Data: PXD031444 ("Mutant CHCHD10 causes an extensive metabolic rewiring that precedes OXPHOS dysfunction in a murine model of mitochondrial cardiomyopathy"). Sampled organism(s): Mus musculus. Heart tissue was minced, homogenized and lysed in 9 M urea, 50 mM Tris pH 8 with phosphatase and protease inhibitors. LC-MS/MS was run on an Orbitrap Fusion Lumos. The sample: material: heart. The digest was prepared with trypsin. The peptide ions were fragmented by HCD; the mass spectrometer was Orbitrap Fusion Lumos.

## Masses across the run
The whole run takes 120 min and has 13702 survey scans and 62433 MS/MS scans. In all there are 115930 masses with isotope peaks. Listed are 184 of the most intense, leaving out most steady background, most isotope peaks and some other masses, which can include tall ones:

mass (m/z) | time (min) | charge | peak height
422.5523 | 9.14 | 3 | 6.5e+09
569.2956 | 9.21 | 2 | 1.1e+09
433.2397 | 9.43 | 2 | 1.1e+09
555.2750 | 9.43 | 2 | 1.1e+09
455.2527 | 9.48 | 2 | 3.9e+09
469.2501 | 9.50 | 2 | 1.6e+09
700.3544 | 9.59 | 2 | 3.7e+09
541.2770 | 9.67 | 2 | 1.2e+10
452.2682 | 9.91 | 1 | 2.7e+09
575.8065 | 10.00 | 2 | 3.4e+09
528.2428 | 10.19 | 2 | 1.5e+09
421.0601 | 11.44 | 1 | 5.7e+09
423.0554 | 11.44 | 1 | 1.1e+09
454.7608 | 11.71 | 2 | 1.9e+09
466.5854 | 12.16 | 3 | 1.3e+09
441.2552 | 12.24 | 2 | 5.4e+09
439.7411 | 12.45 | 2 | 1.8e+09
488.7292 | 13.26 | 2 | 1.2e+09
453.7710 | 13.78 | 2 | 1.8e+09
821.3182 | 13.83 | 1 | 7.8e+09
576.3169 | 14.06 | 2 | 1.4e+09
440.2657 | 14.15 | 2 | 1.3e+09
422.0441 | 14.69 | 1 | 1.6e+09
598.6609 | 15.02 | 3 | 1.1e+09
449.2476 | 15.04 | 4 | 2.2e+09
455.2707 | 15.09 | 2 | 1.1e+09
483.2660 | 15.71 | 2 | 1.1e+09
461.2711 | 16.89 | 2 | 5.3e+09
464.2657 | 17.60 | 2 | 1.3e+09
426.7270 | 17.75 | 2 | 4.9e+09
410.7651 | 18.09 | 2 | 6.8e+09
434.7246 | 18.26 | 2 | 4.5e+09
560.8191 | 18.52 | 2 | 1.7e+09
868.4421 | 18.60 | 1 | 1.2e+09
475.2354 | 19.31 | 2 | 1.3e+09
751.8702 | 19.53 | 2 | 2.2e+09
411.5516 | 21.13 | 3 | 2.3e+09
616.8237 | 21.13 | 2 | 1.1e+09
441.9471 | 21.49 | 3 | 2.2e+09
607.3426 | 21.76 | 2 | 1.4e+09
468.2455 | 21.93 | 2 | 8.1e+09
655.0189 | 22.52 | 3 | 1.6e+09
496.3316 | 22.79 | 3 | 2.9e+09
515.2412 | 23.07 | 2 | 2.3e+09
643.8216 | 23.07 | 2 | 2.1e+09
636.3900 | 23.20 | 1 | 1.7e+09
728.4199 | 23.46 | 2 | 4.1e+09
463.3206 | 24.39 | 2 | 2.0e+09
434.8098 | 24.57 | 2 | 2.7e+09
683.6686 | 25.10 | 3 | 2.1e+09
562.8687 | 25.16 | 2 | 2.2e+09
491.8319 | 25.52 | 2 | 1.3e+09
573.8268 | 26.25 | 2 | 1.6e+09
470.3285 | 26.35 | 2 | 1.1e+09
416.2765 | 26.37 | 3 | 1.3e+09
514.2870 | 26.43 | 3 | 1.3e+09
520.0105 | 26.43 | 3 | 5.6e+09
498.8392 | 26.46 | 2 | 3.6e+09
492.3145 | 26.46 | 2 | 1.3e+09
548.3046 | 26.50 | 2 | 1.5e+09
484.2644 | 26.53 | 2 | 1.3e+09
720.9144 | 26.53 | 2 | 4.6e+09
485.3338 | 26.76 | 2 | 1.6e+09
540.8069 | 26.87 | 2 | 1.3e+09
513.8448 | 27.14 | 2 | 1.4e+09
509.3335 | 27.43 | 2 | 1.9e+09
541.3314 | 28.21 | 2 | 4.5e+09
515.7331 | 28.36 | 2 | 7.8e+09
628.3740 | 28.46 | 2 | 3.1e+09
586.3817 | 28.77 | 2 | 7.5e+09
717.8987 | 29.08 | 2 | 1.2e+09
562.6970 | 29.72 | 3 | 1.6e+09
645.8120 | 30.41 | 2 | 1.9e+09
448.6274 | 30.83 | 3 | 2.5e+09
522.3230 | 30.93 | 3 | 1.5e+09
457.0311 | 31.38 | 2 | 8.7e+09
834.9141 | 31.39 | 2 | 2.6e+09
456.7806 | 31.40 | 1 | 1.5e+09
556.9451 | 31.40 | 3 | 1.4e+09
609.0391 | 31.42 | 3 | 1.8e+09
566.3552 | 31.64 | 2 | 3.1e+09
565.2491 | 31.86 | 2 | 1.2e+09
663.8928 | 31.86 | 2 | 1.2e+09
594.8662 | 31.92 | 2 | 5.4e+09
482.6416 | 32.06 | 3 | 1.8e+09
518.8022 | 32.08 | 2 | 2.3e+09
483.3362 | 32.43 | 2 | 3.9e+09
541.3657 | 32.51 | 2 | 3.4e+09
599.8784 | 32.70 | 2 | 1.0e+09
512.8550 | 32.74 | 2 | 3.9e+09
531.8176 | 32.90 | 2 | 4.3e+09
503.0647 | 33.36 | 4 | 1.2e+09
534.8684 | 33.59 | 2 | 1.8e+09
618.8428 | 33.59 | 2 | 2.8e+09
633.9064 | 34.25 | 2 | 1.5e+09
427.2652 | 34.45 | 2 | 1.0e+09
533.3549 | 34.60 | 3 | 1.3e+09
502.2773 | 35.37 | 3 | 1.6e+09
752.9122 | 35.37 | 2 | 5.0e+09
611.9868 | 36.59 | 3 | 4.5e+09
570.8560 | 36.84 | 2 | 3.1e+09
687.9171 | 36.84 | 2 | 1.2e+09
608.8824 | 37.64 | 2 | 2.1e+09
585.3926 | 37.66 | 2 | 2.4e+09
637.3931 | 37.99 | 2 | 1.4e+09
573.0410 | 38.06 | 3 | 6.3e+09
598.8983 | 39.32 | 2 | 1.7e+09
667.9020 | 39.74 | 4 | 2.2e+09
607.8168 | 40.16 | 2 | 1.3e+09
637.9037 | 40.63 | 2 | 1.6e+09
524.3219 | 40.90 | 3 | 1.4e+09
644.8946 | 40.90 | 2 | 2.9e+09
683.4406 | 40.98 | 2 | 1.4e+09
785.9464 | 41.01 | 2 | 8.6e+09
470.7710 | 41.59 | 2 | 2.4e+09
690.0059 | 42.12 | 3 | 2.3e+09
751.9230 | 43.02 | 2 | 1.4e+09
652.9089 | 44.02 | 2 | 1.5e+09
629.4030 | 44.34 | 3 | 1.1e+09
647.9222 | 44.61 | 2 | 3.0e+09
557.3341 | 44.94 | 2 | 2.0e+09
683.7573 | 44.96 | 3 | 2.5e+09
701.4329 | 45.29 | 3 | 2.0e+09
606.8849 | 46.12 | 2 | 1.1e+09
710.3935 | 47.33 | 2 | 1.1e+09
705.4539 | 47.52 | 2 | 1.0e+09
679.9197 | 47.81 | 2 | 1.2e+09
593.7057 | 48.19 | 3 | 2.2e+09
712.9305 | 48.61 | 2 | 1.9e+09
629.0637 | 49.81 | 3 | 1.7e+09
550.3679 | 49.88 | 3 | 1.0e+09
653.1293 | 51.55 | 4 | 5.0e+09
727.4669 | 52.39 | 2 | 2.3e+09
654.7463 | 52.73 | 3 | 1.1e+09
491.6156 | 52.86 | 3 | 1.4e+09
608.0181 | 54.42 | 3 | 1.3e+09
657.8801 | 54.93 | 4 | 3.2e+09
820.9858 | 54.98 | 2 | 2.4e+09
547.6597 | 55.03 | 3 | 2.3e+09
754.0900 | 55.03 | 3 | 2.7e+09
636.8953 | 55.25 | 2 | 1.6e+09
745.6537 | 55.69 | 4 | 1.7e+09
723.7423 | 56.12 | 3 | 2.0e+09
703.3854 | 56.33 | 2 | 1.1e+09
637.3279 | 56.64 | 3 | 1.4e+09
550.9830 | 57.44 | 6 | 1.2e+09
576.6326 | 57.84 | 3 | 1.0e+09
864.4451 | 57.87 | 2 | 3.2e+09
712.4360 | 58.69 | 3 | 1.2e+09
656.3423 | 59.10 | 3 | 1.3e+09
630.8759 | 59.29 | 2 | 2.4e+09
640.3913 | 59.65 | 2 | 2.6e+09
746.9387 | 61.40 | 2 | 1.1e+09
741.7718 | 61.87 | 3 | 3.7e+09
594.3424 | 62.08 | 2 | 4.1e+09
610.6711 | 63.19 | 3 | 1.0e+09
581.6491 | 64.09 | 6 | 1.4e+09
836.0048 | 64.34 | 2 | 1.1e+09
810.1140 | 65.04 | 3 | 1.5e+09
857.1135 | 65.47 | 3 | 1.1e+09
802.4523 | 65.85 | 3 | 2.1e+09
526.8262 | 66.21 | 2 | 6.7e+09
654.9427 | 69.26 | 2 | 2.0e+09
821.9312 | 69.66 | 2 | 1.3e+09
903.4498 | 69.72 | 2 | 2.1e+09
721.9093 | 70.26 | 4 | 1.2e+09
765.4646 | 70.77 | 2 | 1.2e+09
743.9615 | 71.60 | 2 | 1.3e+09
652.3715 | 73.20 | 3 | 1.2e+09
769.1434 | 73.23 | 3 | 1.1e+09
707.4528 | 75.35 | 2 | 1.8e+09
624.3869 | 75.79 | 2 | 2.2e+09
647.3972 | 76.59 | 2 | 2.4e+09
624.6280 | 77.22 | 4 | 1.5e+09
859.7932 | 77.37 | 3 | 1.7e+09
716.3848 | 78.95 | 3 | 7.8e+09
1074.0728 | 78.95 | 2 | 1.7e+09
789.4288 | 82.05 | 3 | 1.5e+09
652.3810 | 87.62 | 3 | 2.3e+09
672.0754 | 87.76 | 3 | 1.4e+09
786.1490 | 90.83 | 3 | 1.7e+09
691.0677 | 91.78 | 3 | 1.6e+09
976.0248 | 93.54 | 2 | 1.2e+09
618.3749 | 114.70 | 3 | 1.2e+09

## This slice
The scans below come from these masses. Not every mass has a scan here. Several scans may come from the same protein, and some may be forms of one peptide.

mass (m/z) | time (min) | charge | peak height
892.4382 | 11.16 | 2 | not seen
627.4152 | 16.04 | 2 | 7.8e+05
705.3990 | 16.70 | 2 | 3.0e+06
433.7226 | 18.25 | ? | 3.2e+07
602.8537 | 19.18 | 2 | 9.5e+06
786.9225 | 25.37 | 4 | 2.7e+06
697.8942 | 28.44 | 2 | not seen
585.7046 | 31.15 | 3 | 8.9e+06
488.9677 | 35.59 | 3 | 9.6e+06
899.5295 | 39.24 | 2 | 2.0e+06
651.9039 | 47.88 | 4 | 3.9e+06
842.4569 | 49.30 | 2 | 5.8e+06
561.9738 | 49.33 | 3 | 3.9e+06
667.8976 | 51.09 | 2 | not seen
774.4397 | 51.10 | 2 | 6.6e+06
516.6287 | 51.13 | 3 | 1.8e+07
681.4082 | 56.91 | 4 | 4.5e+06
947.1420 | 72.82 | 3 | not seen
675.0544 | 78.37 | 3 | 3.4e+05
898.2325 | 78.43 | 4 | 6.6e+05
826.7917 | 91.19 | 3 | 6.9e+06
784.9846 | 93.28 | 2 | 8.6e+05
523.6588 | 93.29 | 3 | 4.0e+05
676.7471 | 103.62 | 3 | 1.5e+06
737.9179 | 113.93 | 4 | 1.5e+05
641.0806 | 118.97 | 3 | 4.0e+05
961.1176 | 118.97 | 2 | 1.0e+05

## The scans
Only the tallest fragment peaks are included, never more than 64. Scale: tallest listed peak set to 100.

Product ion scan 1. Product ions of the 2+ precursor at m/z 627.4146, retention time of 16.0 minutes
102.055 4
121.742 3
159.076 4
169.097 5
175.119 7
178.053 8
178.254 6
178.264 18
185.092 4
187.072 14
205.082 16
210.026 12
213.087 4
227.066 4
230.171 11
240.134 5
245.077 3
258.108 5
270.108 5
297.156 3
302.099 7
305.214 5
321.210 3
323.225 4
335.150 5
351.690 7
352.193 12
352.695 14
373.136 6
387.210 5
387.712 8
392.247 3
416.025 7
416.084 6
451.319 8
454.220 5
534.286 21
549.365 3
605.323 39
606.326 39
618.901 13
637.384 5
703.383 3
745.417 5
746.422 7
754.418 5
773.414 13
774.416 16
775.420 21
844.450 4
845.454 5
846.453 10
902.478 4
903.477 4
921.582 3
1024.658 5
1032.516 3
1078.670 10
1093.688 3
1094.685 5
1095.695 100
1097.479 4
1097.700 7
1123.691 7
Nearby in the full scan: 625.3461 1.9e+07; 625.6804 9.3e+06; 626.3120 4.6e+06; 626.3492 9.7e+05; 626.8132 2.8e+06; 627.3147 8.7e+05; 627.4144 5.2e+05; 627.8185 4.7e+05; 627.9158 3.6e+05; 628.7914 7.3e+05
Best hit: unassigned

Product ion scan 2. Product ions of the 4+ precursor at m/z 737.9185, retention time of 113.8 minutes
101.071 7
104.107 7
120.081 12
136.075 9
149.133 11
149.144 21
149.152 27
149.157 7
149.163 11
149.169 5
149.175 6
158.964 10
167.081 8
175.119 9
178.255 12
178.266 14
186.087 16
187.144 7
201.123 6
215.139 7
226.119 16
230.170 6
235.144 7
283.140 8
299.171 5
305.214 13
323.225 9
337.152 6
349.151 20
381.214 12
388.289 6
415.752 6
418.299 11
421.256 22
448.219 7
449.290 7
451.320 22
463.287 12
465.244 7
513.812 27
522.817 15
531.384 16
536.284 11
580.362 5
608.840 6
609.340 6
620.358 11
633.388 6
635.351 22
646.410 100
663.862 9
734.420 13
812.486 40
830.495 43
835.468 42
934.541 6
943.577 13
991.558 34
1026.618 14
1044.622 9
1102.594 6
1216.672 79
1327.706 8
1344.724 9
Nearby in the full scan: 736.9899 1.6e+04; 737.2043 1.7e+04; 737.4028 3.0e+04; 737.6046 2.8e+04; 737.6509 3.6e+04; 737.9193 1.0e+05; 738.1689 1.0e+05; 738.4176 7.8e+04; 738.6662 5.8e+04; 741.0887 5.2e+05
Best hit: [TMTpro]-LLDPSITLGQYVQPQGVTVVDFVR
ID confidence: almost certain
From: Elongation factor Ts, mitochondrial (Tsfm, Q9CZR8)
Explained peaks: 646.410 = b3, 1216.672 = y11, 830.495 = b5, 835.468 = y7, 812.486 = b5-H2O, 991.558 = y9, 635.351 = y5, 421.256 = y3, 349.151 = GQY internal, 186.087 = GQ internal, 226.119 = QP internal, 531.384 = b2, 1026.618 = b7-H2O, 305.214 = whole tag, 734.420 = y6, 943.577 = b6, 120.081 = imm F, 536.284 = y4, 418.299 = b1, 136.075 = imm Y, 663.862 = y12-H2O²⁺, 1344.724 = y12, 175.119 = y1, 1044.622 = b7, 1327.706 = y12-NH3, 283.140 = PQG internal, 187.144 = IT-CO internal, 448.219 = GQYV internal, 101.071 = imm Q, 215.139 = IT internal, 1102.594 = y10-NH3, 609.340 = y11²⁺ iso1, 608.840 = y11²⁺, 201.123 = SI internal, 934.541 = y8, 299.171 = LGQ internal

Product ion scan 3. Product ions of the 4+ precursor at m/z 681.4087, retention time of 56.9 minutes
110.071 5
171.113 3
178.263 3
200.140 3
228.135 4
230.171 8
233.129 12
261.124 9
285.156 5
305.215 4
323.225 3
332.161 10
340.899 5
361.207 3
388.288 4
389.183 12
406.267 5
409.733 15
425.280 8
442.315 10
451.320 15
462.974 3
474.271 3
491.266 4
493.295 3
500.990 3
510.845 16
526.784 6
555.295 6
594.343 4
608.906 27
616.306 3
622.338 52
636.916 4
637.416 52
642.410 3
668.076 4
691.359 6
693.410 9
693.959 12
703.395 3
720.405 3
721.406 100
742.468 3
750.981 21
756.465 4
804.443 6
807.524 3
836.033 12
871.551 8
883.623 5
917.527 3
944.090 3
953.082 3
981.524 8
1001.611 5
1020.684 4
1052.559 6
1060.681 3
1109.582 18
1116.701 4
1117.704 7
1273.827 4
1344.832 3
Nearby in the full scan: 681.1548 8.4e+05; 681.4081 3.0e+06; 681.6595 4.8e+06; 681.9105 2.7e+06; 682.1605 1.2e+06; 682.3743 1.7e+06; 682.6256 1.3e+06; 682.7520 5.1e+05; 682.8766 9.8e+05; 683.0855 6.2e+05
Best hit: [TMTpro]-TSEVPYAGINIGPVHK[TMTpro]K[TMTpro]
ID confidence: almost certain
From: Eukaryotic translation initiation factor 5B (Eif5b, Q05D44)
Explained peaks: 721.406 = b4, 622.338 = b3, 637.416 = y6²⁺, 608.906 = y5²⁺, 750.981 = y8²⁺, 1109.582 = b8, 510.845 = y3²⁺, 451.320 = y1, 836.033 = y10²⁺, 233.129 = PY-CO internal, 693.959 = y7²⁺, 389.183 = PYAG internal, 332.161 = PYA internal, 442.315 = y2²⁺, 261.124 = PY internal, 693.410 = a4, 425.280 = y6³⁺, 981.524 = b6, 871.551 = y11²⁺, 1052.559 = b7, 406.267 = b1, 1001.611 = y13²⁺, 340.899 = y3³⁺, 285.156 = GIN internal, 110.071 = imm H, 883.623 = y2, 305.215 = whole tag, 668.076 = y13³⁺, 594.343 = a3, 228.135 = IN internal, 1020.684 = y3, 1273.827 = y6, 807.524 = y9²⁺, 616.306 = PYAGIN internal, 703.395 = b4-H2O, 742.468 = y8-NH3²⁺, 493.295 = b2, 953.082 = y12²⁺, 462.974 = y7³⁺, 500.990 = y8³⁺, 200.140 = IN-CO internal, 171.113 = GI internal

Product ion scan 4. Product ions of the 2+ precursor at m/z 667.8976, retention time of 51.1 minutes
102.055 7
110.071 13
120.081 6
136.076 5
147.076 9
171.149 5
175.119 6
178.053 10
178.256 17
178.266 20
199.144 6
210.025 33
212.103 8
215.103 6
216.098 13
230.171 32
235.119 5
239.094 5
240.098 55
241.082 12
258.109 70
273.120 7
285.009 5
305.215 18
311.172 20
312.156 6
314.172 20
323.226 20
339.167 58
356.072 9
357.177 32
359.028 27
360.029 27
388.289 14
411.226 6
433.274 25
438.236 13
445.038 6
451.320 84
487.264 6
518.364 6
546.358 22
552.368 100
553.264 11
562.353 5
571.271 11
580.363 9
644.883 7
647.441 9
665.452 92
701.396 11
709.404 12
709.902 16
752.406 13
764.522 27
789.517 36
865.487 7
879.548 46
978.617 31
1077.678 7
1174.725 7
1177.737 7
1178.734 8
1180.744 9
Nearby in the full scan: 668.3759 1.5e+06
Best hit: EQVVDVLTK[TMTpro]
ID confidence: almost certain
From: NAD-capped RNA hydrolase NUDT12 (Nudt12, Q9DCN1)
Explained peaks: 552.368 = y2, 665.452 = y3, 451.320 = y1, 258.109 = b2, 339.167 = b3-H2O, 240.098 = b2-H2O, 879.548 = y5, 357.177 = b3, 978.617 = y6, 764.522 = y4, 314.172 = VVD internal, 305.215 = whole tag, 438.236 = b4-H2O, 241.082 = b2-NH3, 553.264 = b5-H2O, 571.271 = b5, 647.441 = y3-H2O, 102.055 = a1, 1077.678 = y7, 215.103 = VD internal, 199.144 = VV internal, 171.149 = VV-CO internal

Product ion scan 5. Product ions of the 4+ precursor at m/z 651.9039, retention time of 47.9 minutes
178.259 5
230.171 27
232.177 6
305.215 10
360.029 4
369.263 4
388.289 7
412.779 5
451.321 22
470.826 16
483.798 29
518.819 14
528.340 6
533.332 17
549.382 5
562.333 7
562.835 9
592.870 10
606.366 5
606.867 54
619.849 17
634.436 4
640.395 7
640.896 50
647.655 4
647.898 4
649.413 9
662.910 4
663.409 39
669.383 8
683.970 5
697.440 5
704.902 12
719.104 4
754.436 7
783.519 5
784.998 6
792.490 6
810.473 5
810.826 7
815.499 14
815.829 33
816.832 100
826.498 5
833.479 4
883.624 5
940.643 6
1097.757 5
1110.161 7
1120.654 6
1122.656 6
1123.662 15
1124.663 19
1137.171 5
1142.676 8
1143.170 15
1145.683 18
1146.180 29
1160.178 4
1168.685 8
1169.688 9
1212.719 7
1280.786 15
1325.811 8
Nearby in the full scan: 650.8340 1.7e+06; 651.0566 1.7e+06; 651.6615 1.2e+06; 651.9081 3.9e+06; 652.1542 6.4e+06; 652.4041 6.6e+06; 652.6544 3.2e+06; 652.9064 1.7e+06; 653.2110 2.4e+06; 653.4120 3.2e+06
Best hit: [TMTpro]-K[TMTpro]SPDSDVAVTLK[TMTpro]K[TMTpro]
ID confidence: highly likely
From: Eukaryotic translation initiation factor 5B (Eif5b, Q05D44)
Explained peaks: 451.321 = y1, 1124.663 = b5 iso1, 619.849 = b6²⁺, 1123.662 = b5, 518.819 = b4²⁺, 704.902 = b8²⁺, 305.215 = whole tag, 562.835 = b5²⁺ iso1, 669.383 = b7²⁺, 754.436 = b9²⁺, 562.333 = b5²⁺, 784.998 = y9²⁺, 549.382 = y4²⁺, 683.970 = y7²⁺, 883.624 = y2, 1097.757 = y4, 412.779 = b2²⁺, 369.263 = b1²⁺, 634.436 = y6²⁺, 647.655 = prec-NH3⁴⁺

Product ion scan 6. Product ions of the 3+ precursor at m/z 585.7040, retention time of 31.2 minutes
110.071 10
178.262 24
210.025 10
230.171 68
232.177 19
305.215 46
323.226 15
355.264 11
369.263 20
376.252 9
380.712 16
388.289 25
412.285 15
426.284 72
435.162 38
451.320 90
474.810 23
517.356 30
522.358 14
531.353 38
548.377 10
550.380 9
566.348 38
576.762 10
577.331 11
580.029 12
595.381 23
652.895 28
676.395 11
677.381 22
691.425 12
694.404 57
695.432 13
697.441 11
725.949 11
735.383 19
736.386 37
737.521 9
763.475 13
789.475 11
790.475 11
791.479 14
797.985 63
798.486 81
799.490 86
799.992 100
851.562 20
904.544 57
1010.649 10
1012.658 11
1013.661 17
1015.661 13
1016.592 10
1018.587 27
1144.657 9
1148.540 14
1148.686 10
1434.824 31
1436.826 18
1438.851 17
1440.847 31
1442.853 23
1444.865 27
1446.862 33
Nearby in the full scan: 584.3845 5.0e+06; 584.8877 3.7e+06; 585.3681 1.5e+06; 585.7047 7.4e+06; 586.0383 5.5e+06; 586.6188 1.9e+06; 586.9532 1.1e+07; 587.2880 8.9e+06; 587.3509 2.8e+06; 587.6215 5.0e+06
Best hit: [TMTpro]-K[TMTpro]NPIQDK[TMTpro]
ID confidence: almost certain
From: Intermembrane lipid transfer protein VPS13C (Vps13c, Q8BX70)
Explained peaks: 451.320 = y1, 426.284 = b2²⁺, 904.544 = y5, 694.404 = y3, 305.215 = whole tag, 531.353 = b4²⁺, 566.348 = y2, 652.895 = b6²⁺, 1018.587 = y6, 595.381 = b5²⁺, 474.810 = b3²⁺, 677.381 = y3-NH3, 369.263 = b1²⁺, 851.562 = b2, 580.029 = prec-NH3³⁺, 790.475 = y4-H2O iso1, 789.475 = y4-H2O, 676.395 = y3-H2O, 737.521 = b1

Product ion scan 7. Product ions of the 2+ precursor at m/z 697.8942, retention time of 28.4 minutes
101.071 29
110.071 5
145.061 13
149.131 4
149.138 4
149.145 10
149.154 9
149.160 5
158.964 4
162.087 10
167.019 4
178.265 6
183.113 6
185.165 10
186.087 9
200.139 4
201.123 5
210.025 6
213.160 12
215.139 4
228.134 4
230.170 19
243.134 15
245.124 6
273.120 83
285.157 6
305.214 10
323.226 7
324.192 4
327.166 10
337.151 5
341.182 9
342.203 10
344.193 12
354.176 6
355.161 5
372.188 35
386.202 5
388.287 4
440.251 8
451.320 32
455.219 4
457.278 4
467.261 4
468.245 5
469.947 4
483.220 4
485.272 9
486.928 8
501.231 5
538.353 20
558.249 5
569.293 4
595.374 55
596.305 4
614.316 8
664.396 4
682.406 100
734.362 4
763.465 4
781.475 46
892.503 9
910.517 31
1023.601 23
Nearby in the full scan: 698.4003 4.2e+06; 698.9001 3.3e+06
Best hit: SGQVLEVSGSK[TMTpro]
ID confidence: almost certain
From: V-type proton ATPase subunit B, brain isoform (Atp6v1b2, P62814)
Explained peaks: 682.406 = y4, 273.120 = b3, 595.374 = y3, 781.475 = y5, 372.188 = b4, 451.320 = y1, 910.517 = y6, 101.071 = imm Q, 1023.601 = y7, 538.353 = y2, 243.134 = LE internal, 145.061 = b2, 213.160 = VL internal, 344.193 = a4, 342.203 = VLE internal, 305.214 = whole tag, 185.165 = VL-CO internal, 485.272 = b5, 186.087 = GQ internal, 892.503 = y6-H2O, 614.316 = b6, 285.157 = GQV internal, 245.124 = a3, 354.176 = b4-H2O, 355.161 = b4-NH3, 468.245 = b5-NH3, 457.278 = a5, 200.139 = QV-CO internal, 596.305 = b6-H2O, 228.134 = QV internal, 467.261 = b5-H2O, 215.139 = LE-CO internal, 664.396 = y4-H2O, 763.465 = y5-H2O, 324.192 = VLE-H2O internal

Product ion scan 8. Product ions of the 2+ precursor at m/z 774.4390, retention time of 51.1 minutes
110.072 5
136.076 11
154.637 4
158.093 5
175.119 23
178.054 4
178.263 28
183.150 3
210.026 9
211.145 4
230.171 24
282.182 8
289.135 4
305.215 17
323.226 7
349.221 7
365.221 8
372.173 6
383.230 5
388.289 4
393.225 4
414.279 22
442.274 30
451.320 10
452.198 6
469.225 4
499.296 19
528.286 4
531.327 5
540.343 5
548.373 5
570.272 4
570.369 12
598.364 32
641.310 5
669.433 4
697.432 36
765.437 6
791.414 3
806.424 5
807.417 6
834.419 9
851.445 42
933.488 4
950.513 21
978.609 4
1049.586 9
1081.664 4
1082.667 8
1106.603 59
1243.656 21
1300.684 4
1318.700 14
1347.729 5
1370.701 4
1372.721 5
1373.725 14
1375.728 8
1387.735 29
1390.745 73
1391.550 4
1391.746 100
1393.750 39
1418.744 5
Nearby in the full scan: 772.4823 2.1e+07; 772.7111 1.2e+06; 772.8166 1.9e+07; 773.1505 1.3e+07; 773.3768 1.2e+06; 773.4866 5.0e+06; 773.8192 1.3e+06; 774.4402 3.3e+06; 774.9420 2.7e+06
Best hit: [TMTpro]-HGVVPLATYMR
ID confidence: almost certain
From: Large ribosomal subunit protein eL21 (Rpl21, O09167)
Explained peaks: 1106.603 = y10, 851.445 = y7, 697.432 = b4, 598.364 = b3, 442.274 = b1, 175.119 = y1, 414.279 = a1, 950.513 = y8, 499.296 = b2, 305.215 = whole tag, 570.369 = a3, 136.076 = imm Y, 1049.586 = y9, 834.419 = y7-NH3, 282.182 = PLA internal, 452.198 = y3-NH3, 765.437 = prec-H2O²⁺, 531.327 = b8-H2O²⁺, 383.230 = PLAT internal, 110.072 = imm H, 158.093 = y1-NH3, 641.310 = y5, 570.272 = y4, 469.225 = y3, 289.135 = y2-NH3, 978.609 = b7, 933.488 = y8-NH3, 211.145 = PL internal, 183.150 = PL-CO internal

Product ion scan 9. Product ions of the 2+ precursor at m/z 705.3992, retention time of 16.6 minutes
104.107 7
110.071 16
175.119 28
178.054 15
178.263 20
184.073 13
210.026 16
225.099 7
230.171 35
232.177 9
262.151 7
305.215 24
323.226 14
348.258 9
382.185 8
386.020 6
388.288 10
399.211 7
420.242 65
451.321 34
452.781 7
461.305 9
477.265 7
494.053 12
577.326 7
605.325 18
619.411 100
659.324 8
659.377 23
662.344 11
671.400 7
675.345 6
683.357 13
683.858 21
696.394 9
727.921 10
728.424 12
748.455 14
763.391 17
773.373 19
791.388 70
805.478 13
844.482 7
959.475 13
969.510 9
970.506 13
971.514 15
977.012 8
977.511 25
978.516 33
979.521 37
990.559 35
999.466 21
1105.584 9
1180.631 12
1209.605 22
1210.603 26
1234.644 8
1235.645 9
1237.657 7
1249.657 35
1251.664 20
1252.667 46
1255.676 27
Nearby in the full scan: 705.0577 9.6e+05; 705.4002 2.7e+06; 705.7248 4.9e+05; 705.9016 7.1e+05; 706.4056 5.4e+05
Best hit: [TMTpro]-N[Deamidated]GQGEPAK[TMTpro]
ID confidence: almost certain
From: Peptidyl-prolyl cis-trans isomerase NIMA-interacting 1 (Pin1, Q9QUR7)
Explained peaks: 619.411 = y3, 791.388 = b5, 420.242 = b1, 990.559 = y7, 451.321 = y1, 305.215 = whole tag, 773.373 = b5-H2O, 605.325 = b3, 763.391 = a5, 748.455 = y4, 805.478 = y5, 959.475 = b7, 662.344 = b4, 696.394 = prec-H2O²⁺, 477.265 = b2, 577.326 = a3

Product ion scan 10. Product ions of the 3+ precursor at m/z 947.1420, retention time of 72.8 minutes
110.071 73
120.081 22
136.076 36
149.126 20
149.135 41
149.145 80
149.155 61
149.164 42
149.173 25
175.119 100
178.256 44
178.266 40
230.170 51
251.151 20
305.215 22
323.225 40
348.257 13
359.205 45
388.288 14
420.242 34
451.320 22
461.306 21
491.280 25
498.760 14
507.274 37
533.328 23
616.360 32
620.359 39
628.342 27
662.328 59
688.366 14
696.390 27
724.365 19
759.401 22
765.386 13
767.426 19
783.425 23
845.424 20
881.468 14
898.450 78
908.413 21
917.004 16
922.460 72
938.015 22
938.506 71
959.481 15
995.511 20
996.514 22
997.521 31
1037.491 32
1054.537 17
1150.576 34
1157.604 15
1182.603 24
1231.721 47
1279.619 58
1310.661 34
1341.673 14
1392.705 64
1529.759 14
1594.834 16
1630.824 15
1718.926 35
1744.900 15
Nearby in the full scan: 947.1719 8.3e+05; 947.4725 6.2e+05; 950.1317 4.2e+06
Best hit: [TMTpro]-SDIYDVGAGQHLELDYASLEPSR
ID confidence: almost certain
From: Intermembrane lipid transfer protein VPS13C (Vps13c, Q8BX70)
Explained peaks: 175.119 = y1, 898.450 = b5, 110.071 = imm H, 922.460 = y8, 1392.705 = y12, 1279.619 = y11, 359.205 = y3, 620.359 = b3, 507.274 = b2, 136.076 = imm Y, 1150.576 = y10, 1310.661 = b10, 1037.491 = y9, 997.521 = b6, 1182.603 = b9, 783.425 = b4, 305.215 = whole tag, 759.401 = y7, 845.424 = b13²⁺, 251.151 = HL internal, 724.365 = b11²⁺, 1054.537 = b7, 959.481 = b15²⁺, 1529.759 = y13, 688.366 = y6, 765.386 = y13²⁺

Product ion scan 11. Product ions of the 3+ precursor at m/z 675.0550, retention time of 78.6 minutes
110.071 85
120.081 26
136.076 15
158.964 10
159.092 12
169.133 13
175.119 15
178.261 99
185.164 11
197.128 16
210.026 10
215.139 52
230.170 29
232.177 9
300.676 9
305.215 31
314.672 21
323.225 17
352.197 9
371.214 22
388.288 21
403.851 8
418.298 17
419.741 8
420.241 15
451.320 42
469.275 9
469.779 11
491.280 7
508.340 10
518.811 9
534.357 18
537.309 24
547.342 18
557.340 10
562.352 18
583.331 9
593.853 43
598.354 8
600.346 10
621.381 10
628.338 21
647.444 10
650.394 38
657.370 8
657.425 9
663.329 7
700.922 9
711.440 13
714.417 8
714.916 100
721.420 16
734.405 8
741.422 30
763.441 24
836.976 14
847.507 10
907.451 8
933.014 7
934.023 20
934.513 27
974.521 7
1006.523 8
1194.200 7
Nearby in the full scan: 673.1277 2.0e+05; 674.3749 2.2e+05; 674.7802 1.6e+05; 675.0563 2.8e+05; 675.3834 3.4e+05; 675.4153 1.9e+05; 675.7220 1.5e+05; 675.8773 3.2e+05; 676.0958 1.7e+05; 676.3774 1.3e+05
Best hit: [TMTpro]-EGHLPVVEFLM[Oxidation]K[TMTpro]
ID confidence: almost certain
From: Cyclin-dependent kinase 4 inhibitor C (Cdkn2c, Q60772)
Explained peaks: 110.071 = imm H, 451.320 = y1, 305.215 = whole tag, 741.422 = b4, 120.081 = imm F, 371.214 = b4²⁺, 628.338 = b3, 314.672 = b3²⁺, 534.357 = y2-CH4SO, 711.440 = y3, 469.779 = b6²⁺ iso1, 647.444 = y3-CH4SO, 600.346 = a3, 518.811 = b7²⁺, 469.275 = b6²⁺, 583.331 = b8²⁺, 419.741 = b5²⁺, 598.354 = y2, 491.280 = b2

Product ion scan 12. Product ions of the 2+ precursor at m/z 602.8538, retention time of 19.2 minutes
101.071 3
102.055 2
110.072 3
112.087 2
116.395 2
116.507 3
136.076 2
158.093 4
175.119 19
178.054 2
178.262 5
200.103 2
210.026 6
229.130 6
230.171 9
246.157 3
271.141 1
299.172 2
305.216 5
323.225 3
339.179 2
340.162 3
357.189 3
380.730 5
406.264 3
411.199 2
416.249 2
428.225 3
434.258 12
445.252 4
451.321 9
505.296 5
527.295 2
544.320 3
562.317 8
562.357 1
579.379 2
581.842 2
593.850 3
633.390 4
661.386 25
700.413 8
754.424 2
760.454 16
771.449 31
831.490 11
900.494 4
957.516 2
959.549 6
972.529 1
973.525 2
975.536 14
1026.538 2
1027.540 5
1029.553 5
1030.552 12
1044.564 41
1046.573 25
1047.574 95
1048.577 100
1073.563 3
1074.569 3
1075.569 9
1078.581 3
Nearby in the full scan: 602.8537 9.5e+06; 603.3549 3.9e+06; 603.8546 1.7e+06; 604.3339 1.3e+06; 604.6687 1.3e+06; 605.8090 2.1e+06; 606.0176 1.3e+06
Best hit: [TMTpro]-EAGVVAQAR
ID confidence: almost certain
From: NAD-capped RNA hydrolase NUDT12 (Nudt12, Q9DCN1)
Explained peaks: 771.449 = y8, 661.386 = b4, 175.119 = y1, 760.454 = b5, 434.258 = b1, 831.490 = b6, 700.413 = y7, 562.317 = b3, 959.549 = b7, 229.130 = y2-NH3, 305.216 = whole tag, 505.296 = b2, 158.093 = y1-NH3, 445.252 = y4, 633.390 = a4, 246.157 = y2, 544.320 = y5, 101.071 = imm Q, 593.850 = prec-H2O²⁺, 357.189 = y3-NH3, 406.264 = a1, 428.225 = y4-NH3, 102.055 = imm E, 527.295 = y5-NH3, 112.087 = imm R-NH3, 299.172 = VAQ internal, 754.424 = y8-NH3, 271.141 = AQA internal

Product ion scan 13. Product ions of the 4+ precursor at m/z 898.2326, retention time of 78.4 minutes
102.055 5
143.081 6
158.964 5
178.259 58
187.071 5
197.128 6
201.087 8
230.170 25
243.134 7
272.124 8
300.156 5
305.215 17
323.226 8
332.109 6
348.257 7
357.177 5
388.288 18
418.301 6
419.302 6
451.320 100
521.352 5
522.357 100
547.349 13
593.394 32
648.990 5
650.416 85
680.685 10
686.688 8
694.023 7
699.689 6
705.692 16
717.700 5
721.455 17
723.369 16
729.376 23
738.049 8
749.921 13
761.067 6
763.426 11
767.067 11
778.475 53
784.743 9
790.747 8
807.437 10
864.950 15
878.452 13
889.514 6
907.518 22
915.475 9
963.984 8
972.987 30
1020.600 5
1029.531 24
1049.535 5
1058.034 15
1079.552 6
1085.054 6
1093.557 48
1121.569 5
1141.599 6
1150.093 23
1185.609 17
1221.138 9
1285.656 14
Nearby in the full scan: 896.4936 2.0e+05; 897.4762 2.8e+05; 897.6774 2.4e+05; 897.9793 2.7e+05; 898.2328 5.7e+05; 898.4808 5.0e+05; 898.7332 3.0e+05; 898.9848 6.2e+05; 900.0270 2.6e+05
Best hit: NK[TMTpro]SEDSTK[TMTpro]DDTDLGALAAEIEGAGAAK[TMTpro]
ID confidence: highly likely
From: Eukaryotic translation initiation factor 5B (Eif5b, Q05D44)
Explained peaks: 451.320 = y1, 522.357 = y2, 650.416 = y4, 778.475 = y6, 1093.557 = b15²⁺, 593.394 = y3, 972.987 = b12²⁺, 1029.531 = b13²⁺, 729.376 = b15³⁺, 1150.093 = b16²⁺, 907.518 = y7, 721.455 = y5, 1185.609 = b17²⁺, 305.215 = whole tag, 705.692 = b14³⁺, 1058.034 = b14²⁺, 864.950 = b10²⁺, 1285.656 = b19²⁺, 749.921 = b8²⁺, 547.349 = b2, 878.452 = b5, 767.067 = b16³⁺, 763.426 = b4, 807.437 = b9²⁺, 1221.138 = b18²⁺, 915.475 = b11²⁺, 686.688 = b13³⁺, 201.087 = AE internal, 963.984 = b12-H2O²⁺, 790.747 = b17³⁺, 272.124 = AAE internal, 243.134 = EI internal, 332.109 = SED internal, 143.081 = AA internal, 1085.054 = b15-NH3²⁺, 889.514 = y7-H2O, 648.990 = b12³⁺, 357.177 = DLGA internal, 1020.600 = y8, 300.156 = IEG internal, 102.055 = imm E, 187.071 = EG internal, 1049.535 = b14-NH3²⁺

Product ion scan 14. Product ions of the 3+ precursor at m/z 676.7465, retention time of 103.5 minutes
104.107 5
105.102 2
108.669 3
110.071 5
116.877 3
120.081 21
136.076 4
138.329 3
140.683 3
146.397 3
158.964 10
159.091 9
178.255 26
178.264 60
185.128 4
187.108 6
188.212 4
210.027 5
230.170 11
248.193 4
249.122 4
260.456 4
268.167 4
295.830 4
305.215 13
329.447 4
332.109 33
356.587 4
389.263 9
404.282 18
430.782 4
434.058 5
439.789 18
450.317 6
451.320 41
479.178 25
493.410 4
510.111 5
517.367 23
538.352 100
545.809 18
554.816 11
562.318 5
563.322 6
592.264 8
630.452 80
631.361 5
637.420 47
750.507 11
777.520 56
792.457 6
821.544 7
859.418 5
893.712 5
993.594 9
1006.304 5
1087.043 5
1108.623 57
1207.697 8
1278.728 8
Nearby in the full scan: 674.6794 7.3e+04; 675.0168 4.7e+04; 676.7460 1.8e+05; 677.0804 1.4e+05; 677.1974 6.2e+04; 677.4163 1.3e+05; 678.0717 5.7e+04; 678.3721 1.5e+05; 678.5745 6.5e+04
Best hit: [TMTpro]-VLLFTDDVALVSK[TMTpro]
ID confidence: almost certain
From: Intermembrane lipid transfer protein VPS13C (Vps13c, Q8BX70)
Explained peaks: 538.352 = y2, 630.452 = b3, 1108.623 = b7, 777.520 = b4, 637.420 = y3, 451.320 = y1, 332.109 = TDD internal, 479.178 = FTDD internal, 517.367 = b2, 120.081 = imm F, 404.282 = b1, 305.215 = whole tag, 750.507 = y4, 993.594 = b6, 1207.697 = b8, 1278.728 = b9, 821.544 = y5, 187.108 = VS internal, 249.122 = FT internal, 185.128 = AL internal

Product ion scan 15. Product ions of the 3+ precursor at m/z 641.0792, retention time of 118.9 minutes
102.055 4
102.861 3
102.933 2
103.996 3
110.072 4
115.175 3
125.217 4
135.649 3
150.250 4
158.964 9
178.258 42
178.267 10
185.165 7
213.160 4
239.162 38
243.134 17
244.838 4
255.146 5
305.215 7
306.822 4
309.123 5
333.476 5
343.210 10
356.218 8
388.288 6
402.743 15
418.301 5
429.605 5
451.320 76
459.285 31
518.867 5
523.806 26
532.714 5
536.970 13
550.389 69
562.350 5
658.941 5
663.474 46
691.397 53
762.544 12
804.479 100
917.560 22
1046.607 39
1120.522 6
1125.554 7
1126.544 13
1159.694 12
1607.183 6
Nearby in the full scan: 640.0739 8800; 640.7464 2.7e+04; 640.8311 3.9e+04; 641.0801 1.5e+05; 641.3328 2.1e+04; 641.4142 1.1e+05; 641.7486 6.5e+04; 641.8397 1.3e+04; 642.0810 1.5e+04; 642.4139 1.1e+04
Best hit: [TMTpro]-ISGEIIELVLVK[TMTpro]
ID confidence: almost certain
From: Intermembrane lipid transfer protein VPS13C (Vps13c, Q8BX70)
Explained peaks: 804.479 = b5, 451.320 = y1, 550.389 = y2, 691.397 = b4, 663.474 = y3, 1046.607 = b7, 917.560 = b6, 243.134 = EI internal, 762.544 = y4, 1159.694 = b8, 356.218 = EII internal, 305.215 = whole tag, 185.165 = LV-CO internal, 562.350 = b3, 418.301 = b1, 213.160 = LV internal, 102.055 = imm E

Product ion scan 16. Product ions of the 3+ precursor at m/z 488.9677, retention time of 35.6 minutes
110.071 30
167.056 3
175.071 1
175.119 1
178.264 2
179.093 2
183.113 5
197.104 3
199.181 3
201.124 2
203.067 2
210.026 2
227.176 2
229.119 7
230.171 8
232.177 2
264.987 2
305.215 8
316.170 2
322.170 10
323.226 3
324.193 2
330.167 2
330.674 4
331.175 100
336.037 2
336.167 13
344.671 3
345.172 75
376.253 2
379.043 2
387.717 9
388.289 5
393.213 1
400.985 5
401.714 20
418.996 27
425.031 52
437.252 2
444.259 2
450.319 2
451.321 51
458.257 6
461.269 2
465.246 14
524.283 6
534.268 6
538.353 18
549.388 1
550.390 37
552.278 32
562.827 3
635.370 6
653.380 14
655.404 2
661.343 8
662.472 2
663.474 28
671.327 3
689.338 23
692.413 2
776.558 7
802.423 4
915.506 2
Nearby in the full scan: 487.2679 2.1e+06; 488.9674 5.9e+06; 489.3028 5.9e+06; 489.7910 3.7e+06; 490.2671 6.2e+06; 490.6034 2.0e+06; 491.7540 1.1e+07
Best hit: [TMTpro]-C[Carbamidomethyl]SHLLVK[TMTpro]
ID confidence: almost certain
From: Peptidyl-prolyl cis-trans isomerase NIMA-interacting 1 (Pin1, Q9QUR7)
Explained peaks: 345.172 = b3²⁺, 451.321 = y1, 550.390 = y2, 552.278 = b2, 110.071 = imm H, 663.474 = y3, 689.338 = b3, 401.714 = b4²⁺, 465.246 = b1, 336.167 = b3-H2O²⁺, 305.215 = whole tag, 661.343 = a3, 776.558 = y4, 534.268 = b2-H2O, 458.257 = b5²⁺, 524.283 = a2, 802.423 = b4, 199.181 = LL-CO internal, 671.327 = b3-H2O, 915.506 = b5, 437.252 = a1, 227.176 = LL internal

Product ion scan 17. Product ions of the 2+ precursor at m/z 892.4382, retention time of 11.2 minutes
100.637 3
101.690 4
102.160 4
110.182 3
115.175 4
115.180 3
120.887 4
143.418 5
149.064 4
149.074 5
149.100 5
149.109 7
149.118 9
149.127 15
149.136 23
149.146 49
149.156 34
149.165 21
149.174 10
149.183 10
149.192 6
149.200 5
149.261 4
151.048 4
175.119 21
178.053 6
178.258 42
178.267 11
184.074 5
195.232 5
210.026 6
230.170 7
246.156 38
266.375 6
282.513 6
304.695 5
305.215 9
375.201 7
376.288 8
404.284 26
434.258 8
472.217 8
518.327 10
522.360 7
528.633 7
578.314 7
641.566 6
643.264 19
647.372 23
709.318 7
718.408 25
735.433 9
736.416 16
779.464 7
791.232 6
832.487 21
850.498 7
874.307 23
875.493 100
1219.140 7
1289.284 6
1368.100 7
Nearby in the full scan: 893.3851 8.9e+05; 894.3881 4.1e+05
Best hit: unidentified

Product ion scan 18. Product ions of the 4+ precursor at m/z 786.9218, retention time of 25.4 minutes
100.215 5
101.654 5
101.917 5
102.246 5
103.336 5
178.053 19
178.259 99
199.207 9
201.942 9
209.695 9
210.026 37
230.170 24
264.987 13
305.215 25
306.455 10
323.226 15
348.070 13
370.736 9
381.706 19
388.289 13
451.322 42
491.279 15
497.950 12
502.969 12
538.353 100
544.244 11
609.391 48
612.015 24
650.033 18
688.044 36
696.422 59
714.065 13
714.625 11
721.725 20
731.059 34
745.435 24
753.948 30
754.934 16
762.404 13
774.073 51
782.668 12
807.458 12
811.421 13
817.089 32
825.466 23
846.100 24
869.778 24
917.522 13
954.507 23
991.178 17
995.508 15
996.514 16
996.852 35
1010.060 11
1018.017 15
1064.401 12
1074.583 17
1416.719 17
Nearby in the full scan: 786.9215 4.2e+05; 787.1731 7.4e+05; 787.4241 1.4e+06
Best hit: [TMTpro]-ADRDAAAVK[TMTpro]PTENNEEESASK[TMTpro]
ID confidence: almost certain
From: Eukaryotic translation initiation factor 5B (Eif5b, Q05D44)
Explained peaks: 538.353 = y2, 696.422 = y4, 774.073 = b16³⁺, 609.391 = y3, 451.322 = y1, 688.044 = b14³⁺, 731.059 = b15³⁺, 817.089 = b17³⁺, 753.948 = b9²⁺, 305.215 = whole tag, 869.778 = b19³⁺, 745.435 = b9-NH3²⁺, 612.015 = b12³⁺, 846.100 = b18³⁺, 825.466 = y5, 954.507 = y6, 381.706 = b4²⁺, 650.033 = b13³⁺, 1074.583 = b8, 491.279 = b2, 917.522 = b12²⁺, 762.404 = b4, 782.668 = prec-NH3⁴⁺, 807.458 = y5-H2O, 502.969 = b9³⁺

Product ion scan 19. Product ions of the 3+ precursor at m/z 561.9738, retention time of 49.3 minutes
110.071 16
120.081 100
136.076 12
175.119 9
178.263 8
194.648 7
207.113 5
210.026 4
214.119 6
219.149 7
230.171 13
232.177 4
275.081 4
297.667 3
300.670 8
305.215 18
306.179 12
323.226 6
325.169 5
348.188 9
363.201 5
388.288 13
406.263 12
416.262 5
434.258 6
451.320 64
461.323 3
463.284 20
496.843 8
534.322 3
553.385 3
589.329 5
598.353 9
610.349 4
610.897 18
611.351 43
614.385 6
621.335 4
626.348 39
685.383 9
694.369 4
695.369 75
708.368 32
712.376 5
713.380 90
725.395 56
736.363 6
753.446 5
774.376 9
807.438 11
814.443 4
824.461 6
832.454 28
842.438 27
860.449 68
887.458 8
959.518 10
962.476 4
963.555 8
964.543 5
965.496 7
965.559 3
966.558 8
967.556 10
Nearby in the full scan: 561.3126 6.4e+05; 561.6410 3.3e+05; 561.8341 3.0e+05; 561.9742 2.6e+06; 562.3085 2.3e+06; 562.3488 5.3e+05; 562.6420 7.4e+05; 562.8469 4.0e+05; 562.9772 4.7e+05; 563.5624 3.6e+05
Best hit: [TMTpro]-TGYSFVNC[Carbamidomethyl]K[TMTpro]
ID confidence: almost certain
From: Elongation factor Ts, mitochondrial (Tsfm, Q9CZR8)
Explained peaks: 120.081 = imm F, 713.380 = b4, 695.369 = b4-H2O, 860.449 = b5, 451.320 = y1, 725.395 = y3, 611.351 = y2, 626.348 = b3, 708.368 = y3-NH3, 832.454 = a5, 842.438 = b5-H2O, 463.284 = b2, 305.215 = whole tag, 306.179 = y2²⁺, 406.263 = b1, 136.076 = imm Y, 807.438 = y4-NH3, 959.518 = b6, 598.353 = a3, 685.383 = a4, 214.119 = VN internal, 824.461 = y4, 363.201 = y3²⁺, 275.081 = NC[Carbamidomethyl] internal, 297.667 = y2-NH3²⁺

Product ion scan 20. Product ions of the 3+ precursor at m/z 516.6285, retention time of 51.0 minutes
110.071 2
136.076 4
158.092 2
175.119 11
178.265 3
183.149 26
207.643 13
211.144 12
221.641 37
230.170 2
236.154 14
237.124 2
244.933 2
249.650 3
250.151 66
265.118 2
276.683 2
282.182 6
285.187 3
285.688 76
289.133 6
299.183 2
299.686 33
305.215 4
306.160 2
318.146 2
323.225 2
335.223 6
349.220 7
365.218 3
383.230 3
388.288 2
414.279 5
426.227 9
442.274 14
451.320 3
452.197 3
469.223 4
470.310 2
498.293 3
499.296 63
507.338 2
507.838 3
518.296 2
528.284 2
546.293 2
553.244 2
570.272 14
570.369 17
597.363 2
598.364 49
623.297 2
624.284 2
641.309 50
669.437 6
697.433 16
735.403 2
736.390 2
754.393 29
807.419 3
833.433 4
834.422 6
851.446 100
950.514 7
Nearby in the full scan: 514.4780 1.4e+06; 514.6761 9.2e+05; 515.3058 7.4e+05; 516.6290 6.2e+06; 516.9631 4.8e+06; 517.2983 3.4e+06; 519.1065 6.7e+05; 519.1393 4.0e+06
The same neutral mass as scan 8, in a different charge state and at about the same time. Shared peaks include that scan's b3, b4, y1, y3, y4, y5, y7 and y8.
Best hit: [TMTpro]-HGVVPLATYMR
ID confidence: almost certain
From: Large ribosomal subunit protein eL21 (Rpl21, O09167)
Explained peaks: 851.446 = y7, 250.151 = b2²⁺, 499.296 = b2, 641.309 = y5, 598.364 = b3, 221.641 = b1²⁺, 299.686 = b3²⁺, 754.393 = y6, 183.149 = PL-CO internal, 570.369 = a3, 697.433 = b4, 442.274 = b1, 570.272 = y4, 211.144 = PL internal, 175.119 = y1, 426.227 = y7²⁺, 349.220 = b4²⁺, 950.514 = y8, 282.182 = PLA internal, 289.133 = y2-NH3, 834.422 = y7-NH3, 669.437 = a4, 414.279 = a1, 469.223 = y3, 305.215 = whole tag, 833.433 = y7-H2O, 136.076 = imm Y, 383.230 = PLAT internal, 452.197 = y3-NH3, 553.244 = y4-NH3, 546.293 = PLATY internal, 158.092 = y1-NH3, 623.297 = y5-H2O, 306.160 = y2, 110.071 = imm H, 265.118 = TY internal, 624.284 = y5-NH3, 237.124 = TY-CO internal

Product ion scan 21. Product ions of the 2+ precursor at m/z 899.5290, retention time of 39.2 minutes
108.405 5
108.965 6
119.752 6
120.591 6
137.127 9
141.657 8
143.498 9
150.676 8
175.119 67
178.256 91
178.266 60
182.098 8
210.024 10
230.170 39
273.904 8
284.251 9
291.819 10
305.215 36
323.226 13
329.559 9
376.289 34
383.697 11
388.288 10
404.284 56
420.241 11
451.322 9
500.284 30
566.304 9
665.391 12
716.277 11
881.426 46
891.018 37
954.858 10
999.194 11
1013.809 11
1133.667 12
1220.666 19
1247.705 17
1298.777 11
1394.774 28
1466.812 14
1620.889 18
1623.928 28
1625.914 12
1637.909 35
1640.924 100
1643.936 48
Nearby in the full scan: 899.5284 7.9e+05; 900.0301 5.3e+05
Best hit: [TMTpro]-VFNGSGK[TMTpro]PIDR
ID confidence: almost certain
From: V-type proton ATPase subunit B, brain isoform (Atp6v1b2, P62814)
Explained peaks: 175.119 = y1, 404.284 = b1, 891.018 = prec-NH3²⁺, 305.215 = whole tag, 376.289 = a1, 500.284 = y4, 1623.928 = b10, 1394.774 = y10, 1247.705 = y9, 1133.667 = y8, 665.391 = b3, 1298.777 = b7

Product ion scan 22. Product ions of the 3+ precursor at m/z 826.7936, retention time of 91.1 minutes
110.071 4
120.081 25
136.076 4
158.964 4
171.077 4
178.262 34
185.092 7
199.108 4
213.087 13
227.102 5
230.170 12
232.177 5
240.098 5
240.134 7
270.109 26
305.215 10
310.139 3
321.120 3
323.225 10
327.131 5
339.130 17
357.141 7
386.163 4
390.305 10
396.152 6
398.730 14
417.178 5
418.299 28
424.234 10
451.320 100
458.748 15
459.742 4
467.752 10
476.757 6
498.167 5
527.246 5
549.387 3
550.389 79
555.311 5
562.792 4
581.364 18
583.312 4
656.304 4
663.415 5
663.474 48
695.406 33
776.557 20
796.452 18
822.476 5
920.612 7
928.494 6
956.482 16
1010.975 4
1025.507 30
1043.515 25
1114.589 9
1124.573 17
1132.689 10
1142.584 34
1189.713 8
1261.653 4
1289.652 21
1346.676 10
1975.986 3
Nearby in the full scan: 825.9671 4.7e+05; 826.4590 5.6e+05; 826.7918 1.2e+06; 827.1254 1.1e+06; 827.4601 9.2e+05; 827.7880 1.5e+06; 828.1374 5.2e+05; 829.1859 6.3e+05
Best hit: [TMTpro]-LYNTC[Carbamidomethyl]SVFGPDGSLLVK[TMTpro]
ID confidence: almost certain
From: Omega-amidase NIT2 (Nit2, Q9JHW2)
Explained peaks: 451.320 = y1, 550.389 = y2, 663.474 = y3, 1142.584 = b7, 695.406 = b3, 1025.507 = b6-H2O, 418.299 = b1, 270.109 = GPD internal, 120.081 = imm F, 1043.515 = b6, 1289.652 = b8, 776.557 = y4, 796.452 = b4, 581.364 = b2, 1124.573 = b7-H2O, 956.482 = b5, 213.087 = PD internal, 305.215 = whole tag, 1346.676 = b9, 1132.689 = y8, 390.305 = a1, 1114.589 = a7, 1189.713 = y9, 185.092 = PD-CO internal, 357.141 = PDGS internal, 920.612 = y6, 928.494 = a5, 327.131 = GPDG internal, 417.178 = FGPD internal, 136.076 = imm Y, 1261.653 = a8, 583.312 = PDGSLL internal

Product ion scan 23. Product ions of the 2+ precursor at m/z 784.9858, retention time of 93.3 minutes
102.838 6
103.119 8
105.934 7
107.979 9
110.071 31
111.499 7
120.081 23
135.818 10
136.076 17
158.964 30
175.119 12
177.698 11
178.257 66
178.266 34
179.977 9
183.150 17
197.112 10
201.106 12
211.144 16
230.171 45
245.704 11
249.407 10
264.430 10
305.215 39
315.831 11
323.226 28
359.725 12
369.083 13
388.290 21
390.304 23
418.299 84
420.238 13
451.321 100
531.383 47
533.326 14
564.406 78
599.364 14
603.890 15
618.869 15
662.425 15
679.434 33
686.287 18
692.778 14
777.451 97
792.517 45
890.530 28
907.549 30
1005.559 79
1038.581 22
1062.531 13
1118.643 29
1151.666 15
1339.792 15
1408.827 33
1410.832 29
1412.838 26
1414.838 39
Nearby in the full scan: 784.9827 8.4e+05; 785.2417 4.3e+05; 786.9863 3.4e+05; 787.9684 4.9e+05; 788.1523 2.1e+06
Best hit: [TMTpro]-LLMDIDLK[TMTpro]
ID confidence: almost certain
From: Intermembrane lipid transfer protein VPS13C (Vps13c, Q8BX70)
Explained peaks: 451.321 = y1, 777.451 = b4, 418.299 = b1, 1005.559 = b6, 564.406 = y2, 531.383 = b2, 792.517 = y4, 305.215 = whole tag, 679.434 = y3, 907.549 = y5, 1118.643 = b7, 890.530 = b5, 390.304 = a1, 1038.581 = y6, 662.425 = b3, 1151.666 = y7

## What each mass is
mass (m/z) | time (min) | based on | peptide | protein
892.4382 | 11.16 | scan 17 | unlabelled | -
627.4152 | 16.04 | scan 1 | unlabelled | -
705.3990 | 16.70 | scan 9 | [TMTpro]-N[Deamidated]GQGEPAK[TMTpro] | Pin1
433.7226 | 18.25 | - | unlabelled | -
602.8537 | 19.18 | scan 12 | [TMTpro]-EAGVVAQAR | Nudt12
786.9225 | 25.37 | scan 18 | [TMTpro]-ADRDAAAVK[TMTpro]PTENNEEESASK[TMTpro] | Eif5b
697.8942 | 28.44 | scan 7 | SGQVLEVSGSK[TMTpro] | Atp6v1b2
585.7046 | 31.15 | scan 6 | [TMTpro]-K[TMTpro]NPIQDK[TMTpro] | Vps13c
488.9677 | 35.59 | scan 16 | [TMTpro]-C[Carbamidomethyl]SHLLVK[TMTpro] | Pin1
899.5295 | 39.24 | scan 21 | [TMTpro]-VFNGSGK[TMTpro]PIDR | Atp6v1b2
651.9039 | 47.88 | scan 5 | [TMTpro]-K[TMTpro]SPDSDVAVTLK[TMTpro]K[TMTpro] | Eif5b
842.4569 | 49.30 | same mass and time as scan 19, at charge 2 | [TMTpro]-TGYSFVNC[Carbamidomethyl]K[TMTpro] | Tsfm
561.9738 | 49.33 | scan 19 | [TMTpro]-TGYSFVNC[Carbamidomethyl]K[TMTpro] | Tsfm
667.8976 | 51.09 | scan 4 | EQVVDVLTK[TMTpro] | Nudt12
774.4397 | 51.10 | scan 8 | [TMTpro]-HGVVPLATYMR | Rpl21
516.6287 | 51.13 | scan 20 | [TMTpro]-HGVVPLATYMR | Rpl21
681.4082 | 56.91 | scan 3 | [TMTpro]-TSEVPYAGINIGPVHK[TMTpro]K[TMTpro] | Eif5b
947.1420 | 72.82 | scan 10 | [TMTpro]-SDIYDVGAGQHLELDYASLEPSR | Vps13c
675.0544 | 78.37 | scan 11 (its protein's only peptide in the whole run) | [TMTpro]-EGHLPVVEFLM[Oxidation]K[TMTpro] | Cdkn2c (rests on one peptide)
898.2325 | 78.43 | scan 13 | NK[TMTpro]SEDSTK[TMTpro]DDTDLGALAAEIEGAGAAK[TMTpro] | Eif5b
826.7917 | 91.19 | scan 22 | [TMTpro]-LYNTC[Carbamidomethyl]SVFGPDGSLLVK[TMTpro] | Nit2
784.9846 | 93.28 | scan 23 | [TMTpro]-LLMDIDLK[TMTpro] | Vps13c
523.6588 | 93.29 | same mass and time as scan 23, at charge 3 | [TMTpro]-LLMDIDLK[TMTpro] | Vps13c
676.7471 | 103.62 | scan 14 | [TMTpro]-VLLFTDDVALVSK[TMTpro] | Vps13c
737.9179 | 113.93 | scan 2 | [TMTpro]-LLDPSITLGQYVQPQGVTVVDFVR | Tsfm
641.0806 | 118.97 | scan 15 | [TMTpro]-ISGEIIELVLVK[TMTpro] | Vps13c
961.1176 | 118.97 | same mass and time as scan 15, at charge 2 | [TMTpro]-ISGEIIELVLVK[TMTpro] | Vps13c

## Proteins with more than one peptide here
- Scans 2 and 19: 2 peptides of Elongation factor Ts, mitochondrial (Tsfm, Q9CZR8). These scans cover residues 56-64 and 288-311 of its 324 residues.
- Scans 3, 5, 13 and 18: 4 peptides of Eukaryotic translation initiation factor 5B (Eif5b, Q05D44). These scans cover residues 7-33, 74-94, 762-774 and 996-1012 of its 1216 residues.
- Scans 4 and 12: 2 peptides of NAD-capped RNA hydrolase NUDT12 (Nudt12, Q9DCN1). These scans cover residues 264-272 and 425-433 of its 462 residues.
- Scans 6, 10, 14, 15 and 23: 5 peptides of Intermembrane lipid transfer protein VPS13C (Vps13c, Q8BX70). These scans cover residues 1751-1758, 2352-2358, 2446-2468, 2701-2712 and 3056-3068 of its 3748 residues.
- Scans 7 and 21: 2 peptides of V-type proton ATPase subunit B, brain isoform (Atp6v1b2, P62814). These scans cover residues 83-93 and 131-141 of its 511 residues.
- Scans 9 and 16: 2 peptides of Peptidyl-prolyl cis-trans isomerase NIMA-interacting 1 (Pin1, Q9QUR7). These scans cover residues 49-56 and 59-65 of its 165 residues.